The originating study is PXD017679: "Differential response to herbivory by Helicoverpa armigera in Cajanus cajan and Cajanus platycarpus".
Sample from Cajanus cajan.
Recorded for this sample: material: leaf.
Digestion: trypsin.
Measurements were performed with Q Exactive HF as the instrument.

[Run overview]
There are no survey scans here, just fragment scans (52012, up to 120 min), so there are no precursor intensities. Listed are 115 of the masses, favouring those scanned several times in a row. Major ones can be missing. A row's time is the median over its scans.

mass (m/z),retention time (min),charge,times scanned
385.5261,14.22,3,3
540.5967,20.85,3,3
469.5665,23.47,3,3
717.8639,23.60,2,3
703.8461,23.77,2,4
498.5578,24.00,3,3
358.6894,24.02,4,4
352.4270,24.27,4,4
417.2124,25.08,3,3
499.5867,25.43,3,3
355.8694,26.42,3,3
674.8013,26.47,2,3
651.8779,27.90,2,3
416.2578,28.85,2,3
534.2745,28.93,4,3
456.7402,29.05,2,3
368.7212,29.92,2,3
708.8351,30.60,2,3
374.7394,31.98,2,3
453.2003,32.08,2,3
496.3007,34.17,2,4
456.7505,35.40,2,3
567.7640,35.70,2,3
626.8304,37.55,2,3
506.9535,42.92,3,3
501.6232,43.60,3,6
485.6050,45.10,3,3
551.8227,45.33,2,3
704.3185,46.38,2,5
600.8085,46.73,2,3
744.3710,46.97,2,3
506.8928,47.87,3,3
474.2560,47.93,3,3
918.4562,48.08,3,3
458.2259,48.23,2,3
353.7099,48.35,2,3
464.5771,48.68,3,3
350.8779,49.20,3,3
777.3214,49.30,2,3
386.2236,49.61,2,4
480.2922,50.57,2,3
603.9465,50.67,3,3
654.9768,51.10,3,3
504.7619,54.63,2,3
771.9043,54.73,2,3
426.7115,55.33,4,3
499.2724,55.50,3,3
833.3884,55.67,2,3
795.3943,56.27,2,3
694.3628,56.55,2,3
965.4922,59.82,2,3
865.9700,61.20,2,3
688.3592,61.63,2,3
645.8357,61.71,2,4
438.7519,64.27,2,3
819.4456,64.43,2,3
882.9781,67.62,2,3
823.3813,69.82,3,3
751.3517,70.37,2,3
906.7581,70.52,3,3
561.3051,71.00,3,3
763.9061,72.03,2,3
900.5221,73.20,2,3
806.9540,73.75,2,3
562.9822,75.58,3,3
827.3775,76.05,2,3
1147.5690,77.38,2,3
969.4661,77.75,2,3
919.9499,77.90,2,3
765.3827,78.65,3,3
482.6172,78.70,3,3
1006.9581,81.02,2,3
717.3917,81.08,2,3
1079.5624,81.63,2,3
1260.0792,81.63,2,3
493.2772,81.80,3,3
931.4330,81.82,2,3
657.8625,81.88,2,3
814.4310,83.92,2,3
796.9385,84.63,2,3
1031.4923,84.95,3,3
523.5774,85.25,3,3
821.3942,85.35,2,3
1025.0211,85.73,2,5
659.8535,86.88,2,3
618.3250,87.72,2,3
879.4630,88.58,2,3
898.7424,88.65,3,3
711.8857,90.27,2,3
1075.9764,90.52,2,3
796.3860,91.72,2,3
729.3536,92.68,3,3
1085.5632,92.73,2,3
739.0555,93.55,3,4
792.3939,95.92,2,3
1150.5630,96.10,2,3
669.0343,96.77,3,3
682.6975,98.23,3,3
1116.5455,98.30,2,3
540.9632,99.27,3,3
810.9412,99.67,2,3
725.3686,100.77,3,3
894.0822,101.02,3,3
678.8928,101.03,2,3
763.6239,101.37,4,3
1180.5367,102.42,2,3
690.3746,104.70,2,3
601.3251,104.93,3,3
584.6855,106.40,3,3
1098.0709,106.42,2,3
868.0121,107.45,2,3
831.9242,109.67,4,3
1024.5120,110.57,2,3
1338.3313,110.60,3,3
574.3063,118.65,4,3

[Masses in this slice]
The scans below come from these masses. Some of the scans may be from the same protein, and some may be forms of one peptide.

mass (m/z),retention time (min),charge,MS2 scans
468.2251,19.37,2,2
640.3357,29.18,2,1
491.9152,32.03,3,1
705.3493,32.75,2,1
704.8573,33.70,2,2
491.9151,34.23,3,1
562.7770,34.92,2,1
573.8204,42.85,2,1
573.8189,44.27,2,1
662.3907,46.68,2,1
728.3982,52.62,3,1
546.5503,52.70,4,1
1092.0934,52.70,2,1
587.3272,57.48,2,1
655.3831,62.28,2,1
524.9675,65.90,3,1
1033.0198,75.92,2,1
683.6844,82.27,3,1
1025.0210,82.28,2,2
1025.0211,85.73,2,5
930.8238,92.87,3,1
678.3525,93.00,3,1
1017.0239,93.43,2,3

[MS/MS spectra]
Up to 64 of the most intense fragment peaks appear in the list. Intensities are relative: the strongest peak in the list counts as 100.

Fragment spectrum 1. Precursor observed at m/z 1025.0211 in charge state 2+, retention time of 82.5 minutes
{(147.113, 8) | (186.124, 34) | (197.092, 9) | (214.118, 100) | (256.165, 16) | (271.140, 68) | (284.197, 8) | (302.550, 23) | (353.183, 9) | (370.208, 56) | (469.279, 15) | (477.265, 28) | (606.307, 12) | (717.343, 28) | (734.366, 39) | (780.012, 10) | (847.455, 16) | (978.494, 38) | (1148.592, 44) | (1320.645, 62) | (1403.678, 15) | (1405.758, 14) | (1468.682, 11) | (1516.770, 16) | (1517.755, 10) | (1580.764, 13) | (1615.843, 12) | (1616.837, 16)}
Assignment: NVGVVLM[Oxidation]GDGLMIQEGSSVK
Match confidence: confident
Fragment assignments:
b2: 214.118
b3: 271.140
y13: 1320.645
b4: 370.208
y11: 1148.592
y7: 734.366
y9: 978.494
a2: 186.124
y5: 477.265
y7-NH3: 717.343
y15-CH4SO: 1516.770
y8: 847.455
int VGV: 256.165
y16-CH4SO isotope: 1616.837
y14-CH4SO: 1403.678
b5: 469.279
y15: 1580.764
y6: 606.307
y16-CH4SO: 1615.843
b2-NH3: 197.092
b4-NH3: 353.183
y1: 147.113

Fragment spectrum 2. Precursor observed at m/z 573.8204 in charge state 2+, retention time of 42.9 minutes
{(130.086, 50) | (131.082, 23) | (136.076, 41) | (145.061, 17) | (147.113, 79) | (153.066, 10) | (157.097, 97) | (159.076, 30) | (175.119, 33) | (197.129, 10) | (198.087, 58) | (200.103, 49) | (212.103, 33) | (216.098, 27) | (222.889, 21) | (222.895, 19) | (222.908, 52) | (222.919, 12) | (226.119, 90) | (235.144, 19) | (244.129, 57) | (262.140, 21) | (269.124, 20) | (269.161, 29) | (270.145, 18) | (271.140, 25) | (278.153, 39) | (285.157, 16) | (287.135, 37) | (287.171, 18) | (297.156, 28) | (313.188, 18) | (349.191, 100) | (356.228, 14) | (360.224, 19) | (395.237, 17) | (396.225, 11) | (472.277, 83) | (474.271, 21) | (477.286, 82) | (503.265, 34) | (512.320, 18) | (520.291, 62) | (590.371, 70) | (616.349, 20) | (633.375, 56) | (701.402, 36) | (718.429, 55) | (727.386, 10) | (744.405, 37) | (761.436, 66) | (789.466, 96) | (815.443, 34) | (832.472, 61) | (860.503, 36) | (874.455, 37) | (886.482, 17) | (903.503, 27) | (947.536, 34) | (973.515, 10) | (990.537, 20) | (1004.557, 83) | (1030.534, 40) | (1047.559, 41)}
Assignment: VGSAAQIK[Carbamyl]AMK
Match confidence: leaning
Other possibilities: [Carbamyl]-VGSAAQIKAMK, doubtful
Fragment assignments under the best match:
y3: 349.191
b2: 157.097
b3-H2O: 226.119
y1: 147.113
y6: 761.436
y4: 520.291
y7: 832.472
int GSA-H2O: 198.087
b3: 244.129
y5: 633.375
y1-NH3: 130.086
int AQ: 200.103
y10: 1047.559
y10-NH3: 1030.534
y2: 278.153
int GSAA: 287.135
y6-NH3: 744.405
y7-NH3: 815.443
y4-NH3: 503.265
int SA: 159.076
b4-H2O: 297.156
int GSA: 216.098
y8: 903.503
int AAQ: 271.140
int SA-CO: 131.082
y9: 990.537
y5-NH3: 616.349
int AQI: 313.188
y8-NH3: 886.482
int GS: 145.061
int IK[Carbamyl]A: 356.228
y9-NH3: 973.515

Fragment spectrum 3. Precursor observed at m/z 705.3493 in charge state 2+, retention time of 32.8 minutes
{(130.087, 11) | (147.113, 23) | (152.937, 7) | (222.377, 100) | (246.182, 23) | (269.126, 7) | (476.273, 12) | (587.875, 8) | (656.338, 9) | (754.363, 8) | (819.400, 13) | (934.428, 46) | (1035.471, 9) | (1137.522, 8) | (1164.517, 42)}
Assignment: ERIEQYN[Deamidated]TEVK
Match confidence: confident
Fragment assignments:
b7: 934.428
b9: 1164.517
y1: 147.113
y2: 246.182
b6: 819.400
y4: 476.273
y1-NH3: 130.087
b5: 656.338
b8: 1035.471
y6: 754.363
b2-NH3: 269.126

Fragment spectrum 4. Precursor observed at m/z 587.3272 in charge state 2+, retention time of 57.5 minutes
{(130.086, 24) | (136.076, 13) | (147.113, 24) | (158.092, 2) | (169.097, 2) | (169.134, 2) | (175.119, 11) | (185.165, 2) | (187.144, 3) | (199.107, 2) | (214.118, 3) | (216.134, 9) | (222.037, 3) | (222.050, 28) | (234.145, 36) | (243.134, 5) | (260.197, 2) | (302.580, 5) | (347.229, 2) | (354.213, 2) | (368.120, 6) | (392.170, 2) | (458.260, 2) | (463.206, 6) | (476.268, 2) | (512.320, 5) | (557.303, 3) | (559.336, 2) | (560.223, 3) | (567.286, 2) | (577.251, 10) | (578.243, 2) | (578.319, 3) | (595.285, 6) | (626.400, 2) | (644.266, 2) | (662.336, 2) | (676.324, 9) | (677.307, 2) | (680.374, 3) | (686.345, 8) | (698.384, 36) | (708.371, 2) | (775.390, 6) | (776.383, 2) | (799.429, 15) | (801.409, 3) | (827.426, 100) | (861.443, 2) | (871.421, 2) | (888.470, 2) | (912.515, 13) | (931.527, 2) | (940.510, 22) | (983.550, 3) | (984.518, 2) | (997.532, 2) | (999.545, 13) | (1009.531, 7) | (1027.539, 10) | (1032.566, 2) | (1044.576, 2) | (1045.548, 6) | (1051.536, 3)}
Assignment: [Acetyl]-VTIRADEISK
Match confidence: confident
Fragment assignments:
b7: 827.426
y2: 234.145
b6: 698.384
y1: 147.113
y1-NH3: 130.086
b8: 940.510
a7: 799.429
a8: 912.515
a9: 999.545
b9: 1027.539
y2-H2O: 216.134
b9-H2O: 1009.531
b2: 243.134
b4: 512.320
y7-NH3: 801.409
precursor-H2O++: 578.319
b6-H2O: 680.374
y4: 476.268
y3: 347.229
y6: 662.336
y4-H2O: 458.260
y9: 1032.566
y8: 931.527

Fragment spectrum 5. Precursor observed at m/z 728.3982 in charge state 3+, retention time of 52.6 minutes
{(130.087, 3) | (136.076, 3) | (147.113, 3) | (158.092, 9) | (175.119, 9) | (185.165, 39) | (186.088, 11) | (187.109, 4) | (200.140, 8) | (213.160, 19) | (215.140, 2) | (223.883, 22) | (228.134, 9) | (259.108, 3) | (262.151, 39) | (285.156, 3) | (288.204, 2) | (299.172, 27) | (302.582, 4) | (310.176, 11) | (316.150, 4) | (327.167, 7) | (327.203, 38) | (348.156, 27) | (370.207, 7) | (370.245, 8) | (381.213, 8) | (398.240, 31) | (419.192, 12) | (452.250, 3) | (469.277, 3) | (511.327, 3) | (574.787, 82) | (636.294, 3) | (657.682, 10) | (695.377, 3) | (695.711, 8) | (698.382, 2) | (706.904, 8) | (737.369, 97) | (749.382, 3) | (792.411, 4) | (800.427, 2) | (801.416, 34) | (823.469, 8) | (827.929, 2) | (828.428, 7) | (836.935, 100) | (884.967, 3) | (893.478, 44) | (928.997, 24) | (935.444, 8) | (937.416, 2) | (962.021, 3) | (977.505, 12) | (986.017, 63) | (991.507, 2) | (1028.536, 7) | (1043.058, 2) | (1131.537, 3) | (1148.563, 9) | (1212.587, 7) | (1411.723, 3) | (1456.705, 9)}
Assignment: VINALAKPIDGRGEISASESR
Match confidence: confident
Fragment assignments:
y16++: 836.935
y14++: 737.369
y11++: 574.787
y19++: 986.017
y17++: 893.478
y2: 262.151
a2: 185.165
b3: 327.203
y15++: 801.416
b4: 398.240
int INA: 299.172
y18++: 928.997
b2: 213.160
y19-NH3++: 977.505
b3-NH3: 310.176
int NA: 186.088
y19+++: 657.682
y11: 1148.563
y14-NH3: 1456.705
y1-NH3: 158.092
int IN: 228.134
y1: 175.119
y9: 935.444
b4-NH3: 381.213
y20+++ isotope: 695.711
a4: 370.245
int AK: 200.140
y16-NH3++: 828.428
int NALA: 370.207
y15-H2O++: 792.411
y11-NH3: 1131.537
y17-NH3++: 884.967
y20+++: 695.377
y6: 636.294
y7: 749.382
b5: 511.327
y16-H2O++: 827.929

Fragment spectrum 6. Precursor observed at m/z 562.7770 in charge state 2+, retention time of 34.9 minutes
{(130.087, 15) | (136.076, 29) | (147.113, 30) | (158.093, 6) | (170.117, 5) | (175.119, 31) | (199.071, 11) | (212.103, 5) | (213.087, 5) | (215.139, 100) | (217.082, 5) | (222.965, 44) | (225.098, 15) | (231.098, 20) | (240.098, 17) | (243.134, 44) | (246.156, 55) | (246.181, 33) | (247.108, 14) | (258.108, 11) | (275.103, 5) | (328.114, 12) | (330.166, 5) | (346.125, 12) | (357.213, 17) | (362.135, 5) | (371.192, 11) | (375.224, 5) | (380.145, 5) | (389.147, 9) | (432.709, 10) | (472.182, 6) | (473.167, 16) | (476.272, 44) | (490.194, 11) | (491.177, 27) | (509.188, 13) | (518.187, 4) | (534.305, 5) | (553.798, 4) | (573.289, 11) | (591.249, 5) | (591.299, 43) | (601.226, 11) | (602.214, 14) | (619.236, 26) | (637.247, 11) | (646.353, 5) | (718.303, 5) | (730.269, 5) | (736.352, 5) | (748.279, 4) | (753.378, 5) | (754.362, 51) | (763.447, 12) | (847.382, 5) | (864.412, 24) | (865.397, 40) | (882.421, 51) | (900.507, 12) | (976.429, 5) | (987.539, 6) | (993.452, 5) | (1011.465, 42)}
Compared with scan 3, the neutral mass is about 285.14 Da lighter. Shared peaks include scan 3's y1, y2, y4 and y6. Moved by the same mass: that scan's b5 to 371.192 (b3 here).
Assignment: IEQYN[Deamidated]TEVK
Match confidence: confident
Fragment assignments:
a2: 215.139
y7: 882.421
y6: 754.362
y4: 476.272
b2: 243.134
y5: 591.299
y8: 1011.465
y7-NH3: 865.397
y2: 246.181
y1: 147.113
imm. Y: 136.076
y7-H2O: 864.412
int TE: 231.098
int EQ-H2O: 240.098
y3-H2O: 357.213
y1-NH3: 130.087
int YN[Deamidated]TE: 509.188
int N[Deamidated]TE-H2O: 328.114
int N[Deamidated]TE: 346.125
int EQ: 258.108
y5-H2O: 573.289
int N[Deamidated]T-H2O: 199.071
b3: 371.192
y7-H2O++: 432.709
y3: 375.224
y8-H2O: 993.452
int YN[Deamidated]T: 380.145
int YN[Deamidated]T-H2O: 362.135
y6-H2O: 736.352
int TEV: 330.166
int N[Deamidated]T: 217.082
int TE-H2O: 213.087

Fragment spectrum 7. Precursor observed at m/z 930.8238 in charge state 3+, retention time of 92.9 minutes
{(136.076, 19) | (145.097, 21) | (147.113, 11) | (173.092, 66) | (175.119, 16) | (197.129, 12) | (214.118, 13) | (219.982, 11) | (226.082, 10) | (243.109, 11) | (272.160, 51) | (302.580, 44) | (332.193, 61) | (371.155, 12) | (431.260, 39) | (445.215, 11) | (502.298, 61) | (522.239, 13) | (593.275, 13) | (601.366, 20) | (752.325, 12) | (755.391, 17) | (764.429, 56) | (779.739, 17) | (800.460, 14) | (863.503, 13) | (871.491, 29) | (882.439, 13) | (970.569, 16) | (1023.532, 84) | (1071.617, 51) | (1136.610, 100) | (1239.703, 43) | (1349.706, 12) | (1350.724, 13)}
Assignment: TAVATDTILNQQGQNVIC[Carbamidomethyl]VYVAVGQK
Match confidence: fairly confident
Fragment assignments:
y10: 1136.610
y9: 1023.532
b2: 173.092
y5: 502.298
y3: 332.193
y7: 764.429
b3: 272.160
y4: 431.260
a2: 145.097
y6: 601.366
imm. Y: 136.076
b8-H2O: 755.391
y8: 863.503
int NV: 214.118
int C[Carbamidomethyl]VYV: 522.239
y1: 147.113
int NQ: 243.109

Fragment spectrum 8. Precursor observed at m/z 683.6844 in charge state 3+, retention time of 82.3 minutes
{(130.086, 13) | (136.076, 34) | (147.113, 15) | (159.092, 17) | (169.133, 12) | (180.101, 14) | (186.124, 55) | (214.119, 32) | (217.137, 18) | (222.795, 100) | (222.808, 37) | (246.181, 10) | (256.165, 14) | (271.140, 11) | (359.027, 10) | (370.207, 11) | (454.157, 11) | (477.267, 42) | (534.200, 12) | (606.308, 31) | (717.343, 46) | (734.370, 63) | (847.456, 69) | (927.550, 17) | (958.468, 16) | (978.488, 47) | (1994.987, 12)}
Same neutral mass as scan 1, in a different charge state and at about the same time. The peaks in common include scan 1's b3, b4, y1, y5, y6, y7, y8 and y9.
Assignment: NVGVVLM[Oxidation]GDGLMIQEGSSVK
Match confidence: confident
Fragment assignments:
y8: 847.456
y7: 734.370
a2: 186.124
y9: 978.488
y7-NH3: 717.343
y5: 477.267
b2: 214.119
y6: 606.308
b10: 958.468
y1: 147.113
int VGV: 256.165
y1-NH3: 130.086
b4: 370.207
b3: 271.140
y2: 246.181

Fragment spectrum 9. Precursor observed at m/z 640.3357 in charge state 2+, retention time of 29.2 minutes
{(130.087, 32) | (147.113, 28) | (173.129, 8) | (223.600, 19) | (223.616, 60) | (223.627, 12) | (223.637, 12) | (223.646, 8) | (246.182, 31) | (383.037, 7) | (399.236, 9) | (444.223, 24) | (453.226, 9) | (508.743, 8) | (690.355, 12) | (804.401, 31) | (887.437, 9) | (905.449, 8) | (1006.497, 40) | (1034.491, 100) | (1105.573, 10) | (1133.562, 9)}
Relative to scan 3, the neutral mass is about 130.03 Da lighter. Recurring here: that scan's y1 and y2. Shifted by that mass: that scan's b7 to 804.401 (b6 here), b8 to 905.449 (b7 here), b9 to 1034.491 (b8 here).
Assignment: RIEQYNTEVK
Match confidence: confident
Fragment assignments:
b8: 1034.491
a8: 1006.497
y1-NH3: 130.087
y2: 246.182
b6: 804.401
y1: 147.113
b7-H2O++: 444.223
b5: 690.355
a9: 1105.573
b7-H2O: 887.437
b3: 399.236
b9: 1133.562
b7++: 453.226
b8-H2O++: 508.743
b7: 905.449

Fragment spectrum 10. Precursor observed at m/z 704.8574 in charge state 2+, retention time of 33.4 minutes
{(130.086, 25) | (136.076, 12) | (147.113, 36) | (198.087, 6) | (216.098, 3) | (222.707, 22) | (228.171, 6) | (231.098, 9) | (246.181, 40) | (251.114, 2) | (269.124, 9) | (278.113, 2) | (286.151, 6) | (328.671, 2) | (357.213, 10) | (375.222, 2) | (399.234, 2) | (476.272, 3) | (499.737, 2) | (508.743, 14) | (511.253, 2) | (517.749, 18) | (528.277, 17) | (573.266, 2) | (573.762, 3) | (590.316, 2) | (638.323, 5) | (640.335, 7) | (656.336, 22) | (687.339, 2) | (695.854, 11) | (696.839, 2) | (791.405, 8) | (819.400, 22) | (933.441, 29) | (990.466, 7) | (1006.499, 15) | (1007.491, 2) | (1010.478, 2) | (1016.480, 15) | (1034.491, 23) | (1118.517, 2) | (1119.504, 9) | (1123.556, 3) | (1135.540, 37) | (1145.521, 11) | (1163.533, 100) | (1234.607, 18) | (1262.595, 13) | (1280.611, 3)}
Relative to scan 3, this peptide measures about 0.98 Da lighter. Recurring here: scan 3's b5, b6, y1, y2 and y4. Shifted by that mass: that scan's b7 to 933.441, b8 to 1034.491, b9 to 1163.533.
Assignment: ERIEQYNTEVK
Match confidence: confident
Fragment assignments:
b9: 1163.533
y2: 246.181
a9: 1135.540
y1: 147.113
b7: 933.441
y1-NH3: 130.086
b8: 1034.491
b5: 656.336
b6: 819.400
b8++: 517.749
a10: 1234.607
b4: 528.277
b8-H2O: 1016.480
a8: 1006.499
b8-H2O++: 508.743
b10: 1262.595
imm. Y: 136.076
precursor-H2O++: 695.854
b9-H2O: 1145.521
y3-H2O: 357.213
b2-NH3: 269.124
int TE: 231.098
a6: 791.405
y10++: 640.335
y2-H2O: 228.171
b2: 286.151
int NT-H2O: 198.087
b5-H2O: 638.323
y9: 1123.556
y4: 476.272
b9-NH3++: 573.762
int NT: 216.098
b9-H2O++: 573.266
y8: 1010.478
int YN: 278.113
b5++: 328.671
y3: 375.222
y5: 590.316
b4-NH3: 511.253
b3: 399.234

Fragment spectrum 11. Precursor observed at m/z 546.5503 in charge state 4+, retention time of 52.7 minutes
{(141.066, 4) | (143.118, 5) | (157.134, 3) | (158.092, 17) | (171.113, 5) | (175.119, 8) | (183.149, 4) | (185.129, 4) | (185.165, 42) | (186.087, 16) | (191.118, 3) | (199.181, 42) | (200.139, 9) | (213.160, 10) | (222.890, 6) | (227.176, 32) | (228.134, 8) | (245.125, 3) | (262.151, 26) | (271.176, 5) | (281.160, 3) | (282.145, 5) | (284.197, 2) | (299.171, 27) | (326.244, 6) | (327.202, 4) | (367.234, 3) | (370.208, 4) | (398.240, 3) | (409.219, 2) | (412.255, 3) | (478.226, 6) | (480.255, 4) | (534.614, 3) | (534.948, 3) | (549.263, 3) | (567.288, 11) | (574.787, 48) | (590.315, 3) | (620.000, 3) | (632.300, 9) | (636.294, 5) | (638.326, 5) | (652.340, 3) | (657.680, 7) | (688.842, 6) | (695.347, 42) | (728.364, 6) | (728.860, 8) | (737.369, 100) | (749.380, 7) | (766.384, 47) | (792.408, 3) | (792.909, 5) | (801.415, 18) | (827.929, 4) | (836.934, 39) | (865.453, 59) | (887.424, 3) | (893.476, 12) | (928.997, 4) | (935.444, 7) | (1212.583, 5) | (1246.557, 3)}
The same neutral mass as scan 5, at another charge and at about the same time. The peaks in common include that scan's y9, y11++, y14++, y15++, y16++, y17++, y18++ and y19+++.
Assignment: VINALAKPIDGRGEISASESR
Match confidence: confident
Fragment assignments:
y14++: 737.369
y11++: 574.787
a2: 185.165
y16++: 836.934
int INA: 299.171
y2: 262.151
y15++: 801.415
y1-NH3: 158.092
int NA: 186.087
y17++: 893.476
b2: 213.160
int AK: 200.139
y12++: 632.300
y1: 175.119
y14-NH3++: 728.860
int IN: 228.134
y19+++: 657.680
y7: 749.380
y9: 935.444
y13++: 688.842
y4: 478.226
y14-H2O++: 728.364
y15-NH3++: 792.909
y6: 636.294
int AL: 185.129
y18++: 928.997
int NALA: 370.208
b3: 327.202
y16-H2O++: 827.929
y15+++ isotope: 534.948
y15-H2O++: 792.408
b4: 398.240
y5: 549.263
y2-NH3: 245.125
int INAL: 412.255
y15+++: 534.614
y12-NH3: 1246.557
int AL-CO: 157.134
Probable co-eluting peptide: LIVAGASAYAR, 2+, precursor 546.31. Ions: b2 227.176, b3 326.244, y3 409.219, y4 480.255, y5 567.288, y6 638.326, y7 695.347, y8 766.384, y9 865.453

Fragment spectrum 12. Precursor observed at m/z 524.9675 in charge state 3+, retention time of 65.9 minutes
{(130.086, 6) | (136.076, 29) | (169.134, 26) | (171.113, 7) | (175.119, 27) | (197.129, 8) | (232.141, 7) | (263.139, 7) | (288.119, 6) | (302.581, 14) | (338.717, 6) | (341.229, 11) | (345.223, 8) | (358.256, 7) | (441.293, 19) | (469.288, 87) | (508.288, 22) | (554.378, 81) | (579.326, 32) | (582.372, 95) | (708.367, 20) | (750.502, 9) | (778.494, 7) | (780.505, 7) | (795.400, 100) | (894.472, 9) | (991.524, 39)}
Assignment: RIAQIPVSEAYLGR
Match confidence: confident
Fragment assignments:
y7: 795.400
b5: 582.372
b4: 469.288
a5: 554.378
y9: 991.524
y5: 579.326
imm. Y: 136.076
y1: 175.119
int PV-CO: 169.134
y4: 508.288
y6: 708.367
a4: 441.293
b3: 341.229
a7: 750.502
y8: 894.472
y3: 345.223
int PV: 197.129
int LG: 171.113
b7: 778.494
y2: 232.141
int SEA: 288.119

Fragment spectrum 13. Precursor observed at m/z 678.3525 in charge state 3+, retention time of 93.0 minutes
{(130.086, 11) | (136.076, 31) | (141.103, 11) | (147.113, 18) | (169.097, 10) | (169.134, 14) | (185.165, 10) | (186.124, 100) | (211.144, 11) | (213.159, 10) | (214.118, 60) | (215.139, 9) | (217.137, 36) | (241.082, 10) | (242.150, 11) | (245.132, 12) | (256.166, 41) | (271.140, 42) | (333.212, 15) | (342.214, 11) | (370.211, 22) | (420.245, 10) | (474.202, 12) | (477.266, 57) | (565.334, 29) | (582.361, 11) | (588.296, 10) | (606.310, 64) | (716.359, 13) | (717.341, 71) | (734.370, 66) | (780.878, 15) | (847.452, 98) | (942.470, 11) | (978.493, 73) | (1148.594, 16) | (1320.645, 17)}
Relative to scan 1, this peptide measures about 15.99 Da lighter. The peaks in common include that scan's y1, y5, y6, y7, y8, y9, y11 and y13.
Assignment: NVGVVLMGDGLMIQEGSSVK
Match confidence: confident
Fragment assignments:
a2: 186.124
y8: 847.452
y9: 978.493
y7-NH3: 717.341
y7: 734.370
y6: 606.310
b2: 214.118
y5: 477.266
b3: 271.140
int VGV: 256.166
int LM-CO: 217.137
b6-NH3: 565.334
b4: 370.211
y1: 147.113
y13: 1320.645
y11: 1148.594
y3: 333.212
y7-H2O: 716.359
int LM: 245.132
y1-NH3: 130.086
b6: 582.361
int IQ: 242.150
a4: 342.214
b10: 942.470
int VL-CO: 185.165
y6-H2O: 588.296
int VL: 213.159
y4: 420.245

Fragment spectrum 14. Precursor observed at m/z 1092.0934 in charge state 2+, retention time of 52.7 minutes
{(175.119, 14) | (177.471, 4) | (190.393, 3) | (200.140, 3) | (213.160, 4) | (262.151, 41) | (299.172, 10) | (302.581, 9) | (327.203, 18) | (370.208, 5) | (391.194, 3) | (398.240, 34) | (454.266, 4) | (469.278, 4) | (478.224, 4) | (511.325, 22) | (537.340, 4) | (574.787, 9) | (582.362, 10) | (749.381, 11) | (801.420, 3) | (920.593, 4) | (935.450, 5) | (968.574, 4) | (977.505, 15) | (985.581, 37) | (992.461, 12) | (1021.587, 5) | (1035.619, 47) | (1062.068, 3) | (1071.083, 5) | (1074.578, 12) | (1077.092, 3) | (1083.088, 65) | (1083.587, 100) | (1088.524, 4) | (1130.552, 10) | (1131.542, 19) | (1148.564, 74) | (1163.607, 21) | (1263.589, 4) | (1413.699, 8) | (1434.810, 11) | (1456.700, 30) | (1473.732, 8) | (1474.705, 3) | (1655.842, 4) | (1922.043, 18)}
Same neutral mass as scan 11, in a different charge state and at about the same time. Shared peaks include that scan's b4, y1, y2, y4, y7, y9, y11++ and y15++.
Assignment: VINALAKPIDGRGEISASESR
Match confidence: confident
Fragment assignments:
precursor-NH3++: 1083.587
y11: 1148.564
precursor-H2O++: 1083.088
b10: 1035.619
y2: 262.151
b4: 398.240
y14-NH3: 1456.700
b5: 511.325
y11-NH3: 1131.542
b19: 1922.043
b3: 327.203
y19-NH3++: 977.505
y1: 175.119
y7: 749.381
b14: 1434.810
int INA: 299.172
b6: 582.362
y11-H2O: 1130.552
y11++: 574.787
y14: 1473.732
int NALA: 370.208
y9: 935.450
b9: 920.593
b2: 213.160
y12: 1263.589
y16-NH3: 1655.842
y4: 478.224
int KPID: 454.266
y15++: 801.420
y3: 391.194
int AK: 200.140

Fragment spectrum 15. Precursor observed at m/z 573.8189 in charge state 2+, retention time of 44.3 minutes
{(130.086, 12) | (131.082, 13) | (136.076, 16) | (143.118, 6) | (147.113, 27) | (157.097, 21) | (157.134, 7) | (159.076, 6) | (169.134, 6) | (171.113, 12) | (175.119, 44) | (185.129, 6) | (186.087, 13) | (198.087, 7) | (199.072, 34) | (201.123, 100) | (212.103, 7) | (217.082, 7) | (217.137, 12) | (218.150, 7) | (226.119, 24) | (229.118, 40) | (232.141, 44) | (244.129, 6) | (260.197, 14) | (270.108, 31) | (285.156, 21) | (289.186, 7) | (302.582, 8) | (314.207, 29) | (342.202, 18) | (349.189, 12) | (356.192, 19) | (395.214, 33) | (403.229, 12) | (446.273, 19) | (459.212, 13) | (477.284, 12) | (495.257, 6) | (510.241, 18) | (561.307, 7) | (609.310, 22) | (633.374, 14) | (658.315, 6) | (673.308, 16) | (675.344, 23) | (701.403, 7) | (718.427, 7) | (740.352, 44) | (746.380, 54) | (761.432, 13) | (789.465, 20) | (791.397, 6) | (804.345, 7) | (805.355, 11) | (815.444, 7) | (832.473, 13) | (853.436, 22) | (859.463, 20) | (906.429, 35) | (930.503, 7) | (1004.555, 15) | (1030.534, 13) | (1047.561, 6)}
Assignment: VGSAAQIK[Carbamyl]AMK
Match confidence: doubtful
Fragment assignments:
y1: 147.113
b3-H2O: 226.119
b2: 157.097
y5: 633.374
y7: 832.473
y6: 761.432
y10-NH3: 1030.534
y3: 349.189
y1-NH3: 130.086
y7-NH3: 815.444
y10: 1047.561
b3: 244.129

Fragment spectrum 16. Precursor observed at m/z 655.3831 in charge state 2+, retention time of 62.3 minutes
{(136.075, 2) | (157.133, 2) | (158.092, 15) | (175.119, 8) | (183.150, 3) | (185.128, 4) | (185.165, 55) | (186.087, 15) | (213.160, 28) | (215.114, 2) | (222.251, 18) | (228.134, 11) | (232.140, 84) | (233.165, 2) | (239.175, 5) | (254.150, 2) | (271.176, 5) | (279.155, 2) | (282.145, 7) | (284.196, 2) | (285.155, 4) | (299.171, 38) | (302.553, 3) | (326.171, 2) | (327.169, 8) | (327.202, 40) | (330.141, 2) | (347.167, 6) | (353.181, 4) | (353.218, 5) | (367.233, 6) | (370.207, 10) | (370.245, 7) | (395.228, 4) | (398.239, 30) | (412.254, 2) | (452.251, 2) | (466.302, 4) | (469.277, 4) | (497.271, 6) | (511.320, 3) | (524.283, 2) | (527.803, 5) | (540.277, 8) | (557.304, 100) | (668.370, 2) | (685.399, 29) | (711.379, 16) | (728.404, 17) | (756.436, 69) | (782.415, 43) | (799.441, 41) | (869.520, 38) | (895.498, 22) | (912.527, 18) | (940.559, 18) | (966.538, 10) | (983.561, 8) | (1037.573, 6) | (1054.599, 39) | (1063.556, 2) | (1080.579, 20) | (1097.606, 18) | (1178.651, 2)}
Against scan 11, the neutral mass is about 873.42 Da lighter. Shared peaks include that scan's b2, b3, b4 and y1.
Assignment: VINALAK[Carbamyl]PIDGR
Match confidence: fairly confident
Fragment assignments:
y5: 557.304
y2: 232.140
a2: 185.165
y7-NH3: 782.415
y7: 799.441
b3: 327.202
int INA: 299.171
b4: 398.239
b2: 213.160
y8-NH3: 895.498
y10-NH3: 1080.579
y10: 1097.606
y8: 912.527
y6: 728.404
y6-NH3: 711.379
y1-NH3: 158.092
int NA: 186.087
int IN: 228.134
y9-NH3: 966.538
int NALA: 370.207
y9: 983.561
y1: 175.119
y5-NH3: 540.277
a4: 370.245
int K[Carbamyl]PID: 497.271
y3: 347.167
int AL: 185.128
b5: 511.320
int AL-CO: 157.133
int PID: 326.171
y2-NH3: 215.114
y3-NH3: 330.141
int INAL: 412.254

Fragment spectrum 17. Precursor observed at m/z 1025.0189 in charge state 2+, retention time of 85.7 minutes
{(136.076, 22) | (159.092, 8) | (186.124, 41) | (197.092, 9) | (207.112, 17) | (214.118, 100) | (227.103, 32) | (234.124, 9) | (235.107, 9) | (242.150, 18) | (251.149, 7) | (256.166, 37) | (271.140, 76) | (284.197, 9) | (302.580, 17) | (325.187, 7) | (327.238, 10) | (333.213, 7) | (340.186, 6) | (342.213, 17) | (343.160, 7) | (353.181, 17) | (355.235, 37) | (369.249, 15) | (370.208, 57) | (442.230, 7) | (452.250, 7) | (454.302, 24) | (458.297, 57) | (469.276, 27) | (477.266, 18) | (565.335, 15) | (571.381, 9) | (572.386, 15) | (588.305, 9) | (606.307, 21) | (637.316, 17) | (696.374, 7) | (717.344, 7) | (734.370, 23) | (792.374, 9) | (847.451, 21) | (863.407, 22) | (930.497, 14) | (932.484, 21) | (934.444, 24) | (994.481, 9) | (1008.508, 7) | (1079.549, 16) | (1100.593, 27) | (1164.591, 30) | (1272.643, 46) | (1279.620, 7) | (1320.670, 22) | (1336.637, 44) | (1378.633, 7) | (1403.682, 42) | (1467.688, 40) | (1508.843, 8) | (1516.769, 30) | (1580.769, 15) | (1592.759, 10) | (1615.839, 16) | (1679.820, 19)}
Same precursor as scan 1, but 3 min later. A modification may sit on another residue here, which would move the fragments between the two sites. Shared peaks include scan 1's b3, b4, b5, y5, y6, y7, y8 and y15.
Assignment: NVGVVLMGDGLM[Oxidation]IQEGSSVK
Match confidence: confident
Fragment assignments:
b2: 214.118
b3: 271.140
b4: 370.208
y13-CH4SO: 1272.643
y13: 1336.637
y14-CH4SO: 1403.682
a2: 186.124
y14: 1467.688
int VGVV: 355.235
int VGV: 256.166
y15-CH4SO: 1516.769
y11: 1164.591
y11-CH4SO: 1100.593
b5: 469.276
y7: 734.370
y6: 606.307
y8: 847.451
y16: 1679.820
y5: 477.266
int IQ: 242.150
a4: 342.213
b4-NH3: 353.181
y16-CH4SO: 1615.839
int GVVL: 369.249
y15: 1580.769
b6-NH3: 565.335
y9: 994.481
y6-H2O: 588.305
b2-NH3: 197.092
y3: 333.213
int GDGL: 343.160
b5-NH3: 452.250
y12: 1279.620
y7-NH3: 717.344
b7-NH3: 696.374

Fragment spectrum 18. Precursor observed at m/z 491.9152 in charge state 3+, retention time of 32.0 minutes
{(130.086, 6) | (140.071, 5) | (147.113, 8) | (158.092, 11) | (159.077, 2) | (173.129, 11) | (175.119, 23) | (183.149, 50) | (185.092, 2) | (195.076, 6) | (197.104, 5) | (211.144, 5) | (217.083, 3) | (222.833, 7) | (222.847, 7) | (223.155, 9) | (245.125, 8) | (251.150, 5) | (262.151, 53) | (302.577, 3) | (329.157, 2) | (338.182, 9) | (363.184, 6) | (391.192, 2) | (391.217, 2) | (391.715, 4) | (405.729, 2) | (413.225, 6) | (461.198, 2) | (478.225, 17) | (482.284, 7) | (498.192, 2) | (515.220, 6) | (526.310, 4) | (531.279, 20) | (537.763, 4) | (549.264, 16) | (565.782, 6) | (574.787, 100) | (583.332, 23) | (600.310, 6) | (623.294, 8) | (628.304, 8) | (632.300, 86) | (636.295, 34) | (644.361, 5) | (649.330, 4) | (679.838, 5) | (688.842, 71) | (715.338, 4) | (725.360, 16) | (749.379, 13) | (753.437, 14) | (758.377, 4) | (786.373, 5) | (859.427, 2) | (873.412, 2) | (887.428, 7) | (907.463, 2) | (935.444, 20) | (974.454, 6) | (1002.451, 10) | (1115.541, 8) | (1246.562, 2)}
Relative to scan 11, this peptide measures about 709.45 Da lighter. Recurring here: scan 11's y4, y5, y6, y7, y9, y11++, y12++ and y13++.
Assignment: PIDGRGEISASESR
Match confidence: confident
Fragment assignments:
y11++: 574.787
y12++: 632.300
y13++: 688.842
y2: 262.151
a2: 183.149
y6: 636.295
y1: 175.119
y9: 935.444
y4: 478.225
y5: 549.264
b7: 725.360
y7: 749.379
y1-NH3: 158.092
y12-H2O++: 623.294
y2-NH3: 245.125
b7++: 363.184
y11-H2O++: 565.782
y13-H2O++: 679.838
b2: 211.144
y10-NH3++: 537.763
int SE: 217.083
b9-H2O: 907.463
int DGR: 329.157
int SA: 159.077
y4-NH3: 461.198
y3: 391.192
y12-NH3: 1246.562

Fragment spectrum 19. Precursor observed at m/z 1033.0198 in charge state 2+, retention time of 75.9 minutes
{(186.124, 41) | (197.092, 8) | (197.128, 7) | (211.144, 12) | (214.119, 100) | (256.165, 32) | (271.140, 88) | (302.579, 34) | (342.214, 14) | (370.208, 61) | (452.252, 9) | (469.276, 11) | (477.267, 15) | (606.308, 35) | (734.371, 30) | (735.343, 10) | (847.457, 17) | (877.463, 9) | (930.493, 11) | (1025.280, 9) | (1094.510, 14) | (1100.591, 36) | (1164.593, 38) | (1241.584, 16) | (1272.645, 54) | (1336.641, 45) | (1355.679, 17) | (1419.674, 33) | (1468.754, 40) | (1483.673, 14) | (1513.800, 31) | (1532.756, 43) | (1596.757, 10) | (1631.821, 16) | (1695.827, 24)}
Relative to scan 8, the neutral mass is about 15.99 Da heavier. Shared peaks include that scan's b2, b3, b4, y5, y6, y7 and y8.
Assignment: NVGVVLM[Oxidation]GDGLM[Oxidation]IQEGSSVK
Match confidence: confident
Fragment assignments:
b2: 214.119
b3: 271.140
b4: 370.208
y13-CH4SO: 1272.645
y13: 1336.641
y15-CH4SO: 1532.756
a2: 186.124
y11: 1164.593
y11-CH4SO: 1100.591
y6: 606.308
y14-CH4SO: 1419.674
int VGV: 256.165
y7: 734.371
y16: 1695.827
y8: 847.457
y16-CH4SO: 1631.821
y5: 477.267
y14: 1483.673
a4: 342.214
b5: 469.276
y9-CH4SO: 930.493
y15: 1596.757
b5-NH3: 452.252
b2-NH3: 197.092

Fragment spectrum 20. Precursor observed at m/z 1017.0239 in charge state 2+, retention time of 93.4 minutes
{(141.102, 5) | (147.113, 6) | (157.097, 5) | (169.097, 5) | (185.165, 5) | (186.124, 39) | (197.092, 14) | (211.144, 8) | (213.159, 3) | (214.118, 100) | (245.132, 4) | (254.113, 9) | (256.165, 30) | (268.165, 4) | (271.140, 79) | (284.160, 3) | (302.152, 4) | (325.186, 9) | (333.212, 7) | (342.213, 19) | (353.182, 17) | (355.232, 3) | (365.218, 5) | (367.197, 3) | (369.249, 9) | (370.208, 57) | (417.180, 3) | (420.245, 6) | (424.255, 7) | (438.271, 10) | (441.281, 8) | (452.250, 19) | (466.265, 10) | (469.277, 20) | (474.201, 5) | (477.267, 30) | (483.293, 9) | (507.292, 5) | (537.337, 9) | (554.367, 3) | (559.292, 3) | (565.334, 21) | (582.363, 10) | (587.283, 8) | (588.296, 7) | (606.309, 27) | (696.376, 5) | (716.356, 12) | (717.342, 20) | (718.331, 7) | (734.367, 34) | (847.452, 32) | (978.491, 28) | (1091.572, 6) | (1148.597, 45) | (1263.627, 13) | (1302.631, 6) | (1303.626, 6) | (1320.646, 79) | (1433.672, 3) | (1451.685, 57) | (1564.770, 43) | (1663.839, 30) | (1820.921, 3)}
Same neutral mass as scan 13, at another charge and at about the same time. The peaks in common include that scan's y4, y5, y6, y7, y8, y9, y11 and y13.
Assignment: NVGVVLMGDGLMIQEGSSVK
Match confidence: confident
Fragment assignments:
b2: 214.118
b3: 271.140
y13: 1320.646
b4: 370.208
y14: 1451.685
y11: 1148.597
y15: 1564.770
a2: 186.124
y7: 734.367
y8: 847.452
y5: 477.267
int VGV: 256.165
y16: 1663.839
y9: 978.491
y6: 606.309
b6-NH3: 565.334
y7-NH3: 717.342
b5: 469.277
b5-NH3: 452.250
a4: 342.213
b4-NH3: 353.182
b2-NH3: 197.092
y12: 1263.627
y7-H2O: 716.356
b6: 582.363
int GVVL: 369.249
b3-NH3: 254.113
a5: 441.281
y3: 333.212
y6-H2O: 588.296
y4: 420.245
y13-NH3: 1303.626
y13-H2O: 1302.631
y10: 1091.572
y1: 147.113
b7-NH3: 696.376
int VL-CO: 185.165
int VG: 157.097
int LMG: 302.152
int LM: 245.132
int VGVV: 355.232
int VL: 213.159
int LMGD: 417.180
y14-H2O: 1433.672
a6: 554.367

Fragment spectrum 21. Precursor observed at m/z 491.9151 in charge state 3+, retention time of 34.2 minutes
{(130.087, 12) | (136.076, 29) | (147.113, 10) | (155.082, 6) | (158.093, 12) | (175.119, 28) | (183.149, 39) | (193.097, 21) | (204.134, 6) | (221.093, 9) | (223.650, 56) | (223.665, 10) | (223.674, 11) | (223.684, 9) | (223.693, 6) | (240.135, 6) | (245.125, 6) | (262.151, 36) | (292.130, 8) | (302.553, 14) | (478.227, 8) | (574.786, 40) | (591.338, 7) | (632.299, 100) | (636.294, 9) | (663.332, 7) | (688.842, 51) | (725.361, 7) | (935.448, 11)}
The same precursor as scan 18, but 2 min later. The peaks in common include that scan's y1, y2, y4, y6, y9, y11++, y12++ and y13++.
Assignment: PIDGRGEISASESR
Match confidence: confident
Fragment assignments:
y12++: 632.299
y13++: 688.842
y11++: 574.786
a2: 183.149
y2: 262.151
y1: 175.119
y1-NH3: 158.093
y9: 935.448
y6: 636.294
y4: 478.227
b7: 725.361
y2-NH3: 245.125

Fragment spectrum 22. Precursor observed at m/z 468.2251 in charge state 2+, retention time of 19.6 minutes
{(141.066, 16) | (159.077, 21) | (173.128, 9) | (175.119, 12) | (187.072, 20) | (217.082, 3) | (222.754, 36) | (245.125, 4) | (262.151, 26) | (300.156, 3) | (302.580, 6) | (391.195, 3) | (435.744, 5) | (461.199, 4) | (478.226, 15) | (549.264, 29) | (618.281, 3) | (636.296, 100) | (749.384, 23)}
Compared with scan 21, this peptide measures about 538.29 Da lighter. The peaks in common include that scan's y1, y2, y4 and y6. Moved by the same mass: scan 21's b7 to 187.072 (b2 here).
Assignment: GEISASESR
Match confidence: confident
Fragment assignments:
y6: 636.296
y5: 549.264
y2: 262.151
y7: 749.384
a2: 159.077
b2: 187.072
y4: 478.226
y1: 175.119
y4-NH3: 461.199
y2-NH3: 245.125
int SE: 217.082
y6-H2O: 618.281
y3: 391.195
b3: 300.156

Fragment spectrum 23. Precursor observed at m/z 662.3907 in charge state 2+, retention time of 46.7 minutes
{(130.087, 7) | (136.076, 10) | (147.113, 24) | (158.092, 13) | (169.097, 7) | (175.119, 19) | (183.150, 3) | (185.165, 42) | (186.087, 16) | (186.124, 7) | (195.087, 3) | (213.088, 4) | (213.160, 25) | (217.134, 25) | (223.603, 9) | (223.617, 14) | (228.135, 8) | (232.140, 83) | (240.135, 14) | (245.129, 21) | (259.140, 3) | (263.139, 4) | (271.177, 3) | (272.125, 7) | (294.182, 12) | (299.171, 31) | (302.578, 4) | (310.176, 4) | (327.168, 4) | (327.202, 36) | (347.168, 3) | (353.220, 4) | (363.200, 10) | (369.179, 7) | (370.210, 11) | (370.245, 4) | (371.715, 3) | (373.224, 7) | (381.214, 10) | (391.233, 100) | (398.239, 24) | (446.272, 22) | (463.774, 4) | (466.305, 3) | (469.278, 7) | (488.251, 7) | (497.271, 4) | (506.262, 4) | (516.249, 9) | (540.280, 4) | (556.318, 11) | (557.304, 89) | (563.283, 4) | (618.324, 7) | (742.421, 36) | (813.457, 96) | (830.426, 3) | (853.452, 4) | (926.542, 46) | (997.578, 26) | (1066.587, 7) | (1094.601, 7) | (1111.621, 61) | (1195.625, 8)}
Compared with scan 16, the neutral mass is about 14.02 Da heavier. The peaks in common include scan 16's b2, b3, b4, y1, y2, y3 and y5. Shifted by that mass: that scan's y6 to 742.421, y7 to 813.457, y8 to 926.542, y9 to 997.578, y10 to 1111.621.
Assignment: VINALAK[Carbamidomethyl]PIDGR
Match confidence: fairly confident
Fragment assignments:
y7: 813.457
y5: 557.304
y2: 232.140
y10: 1111.621
y8: 926.542
a2: 185.165
y6: 742.421
b3: 327.202
int INA: 299.171
y9: 997.578
b2: 213.160
b4: 398.239
y1: 175.119
int NA: 186.087
y1-NH3: 158.092
y10++: 556.318
int NALA: 370.210
b4-NH3: 381.214
y6-NH3++: 363.200
int IN: 228.135
y10-NH3: 1094.601
y5-NH3: 540.280
y8++: 463.774
a4: 370.245
b3-NH3: 310.176
y6++: 371.715
y3: 347.168

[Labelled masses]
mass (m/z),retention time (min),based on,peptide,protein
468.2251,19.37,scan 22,GEISASESR,atpA
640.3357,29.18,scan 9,RIEQYNTEVK,atpA
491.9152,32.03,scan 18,PIDGRGEISASESR,atpA
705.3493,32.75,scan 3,ERIEQYN[Deamidated]TEVK,atpA
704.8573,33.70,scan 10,ERIEQYNTEVK,atpA
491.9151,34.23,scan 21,PIDGRGEISASESR,atpA
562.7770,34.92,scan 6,IEQYN[Deamidated]TEVK,atpA
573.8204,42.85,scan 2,VGSAAQIK[Carbamyl]AMK (site uncertain),atpA
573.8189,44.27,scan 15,VGSAAQIK[Carbamyl]AMK (only a guess),"atpA, if the peptide is right"
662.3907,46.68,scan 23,VINALAK[Carbamidomethyl]PIDGR,atpA
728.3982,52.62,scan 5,VINALAKPIDGRGEISASESR,atpA
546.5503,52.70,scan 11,VINALAKPIDGRGEISASESR,atpA
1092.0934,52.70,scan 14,VINALAKPIDGRGEISASESR,atpA
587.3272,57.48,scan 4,[Acetyl]-VTIRADEISK,atpA
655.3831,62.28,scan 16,VINALAK[Carbamyl]PIDGR,atpA
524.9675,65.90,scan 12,RIAQIPVSEAYLGR,atpA
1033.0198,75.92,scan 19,NVGVVLM[Oxidation]GDGLM[Oxidation]IQEGSSVK,atpA
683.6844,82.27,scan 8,NVGVVLM[Oxidation]GDGLMIQEGSSVK,atpA
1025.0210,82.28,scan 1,NVGVVLM[Oxidation]GDGLMIQEGSSVK,atpA
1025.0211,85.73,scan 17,NVGVVLMGDGLM[Oxidation]IQEGSSVK,atpA
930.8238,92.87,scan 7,TAVATDTILNQQGQNVIC[Carbamidomethyl]VYVAVGQK,atpA
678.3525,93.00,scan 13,NVGVVLMGDGLMIQEGSSVK,atpA
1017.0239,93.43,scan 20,NVGVVLMGDGLMIQEGSSVK,atpA

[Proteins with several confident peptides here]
- Scans 1, 2, 3, 4, 5, 6, 7, 8, 9, 10, 11, 12, 13, 14, 16, 17, 18, 19, 20, 21, 22 and 23: 12 peptides of ATP synthase subunit alpha, chloroplastic (atpA, A0A151S9E8). These scans cover residues 2-11, 15-25, 71-90, 94-128, 177-202 and 367-377 of its 510 residues. Scan 15 may belong here too.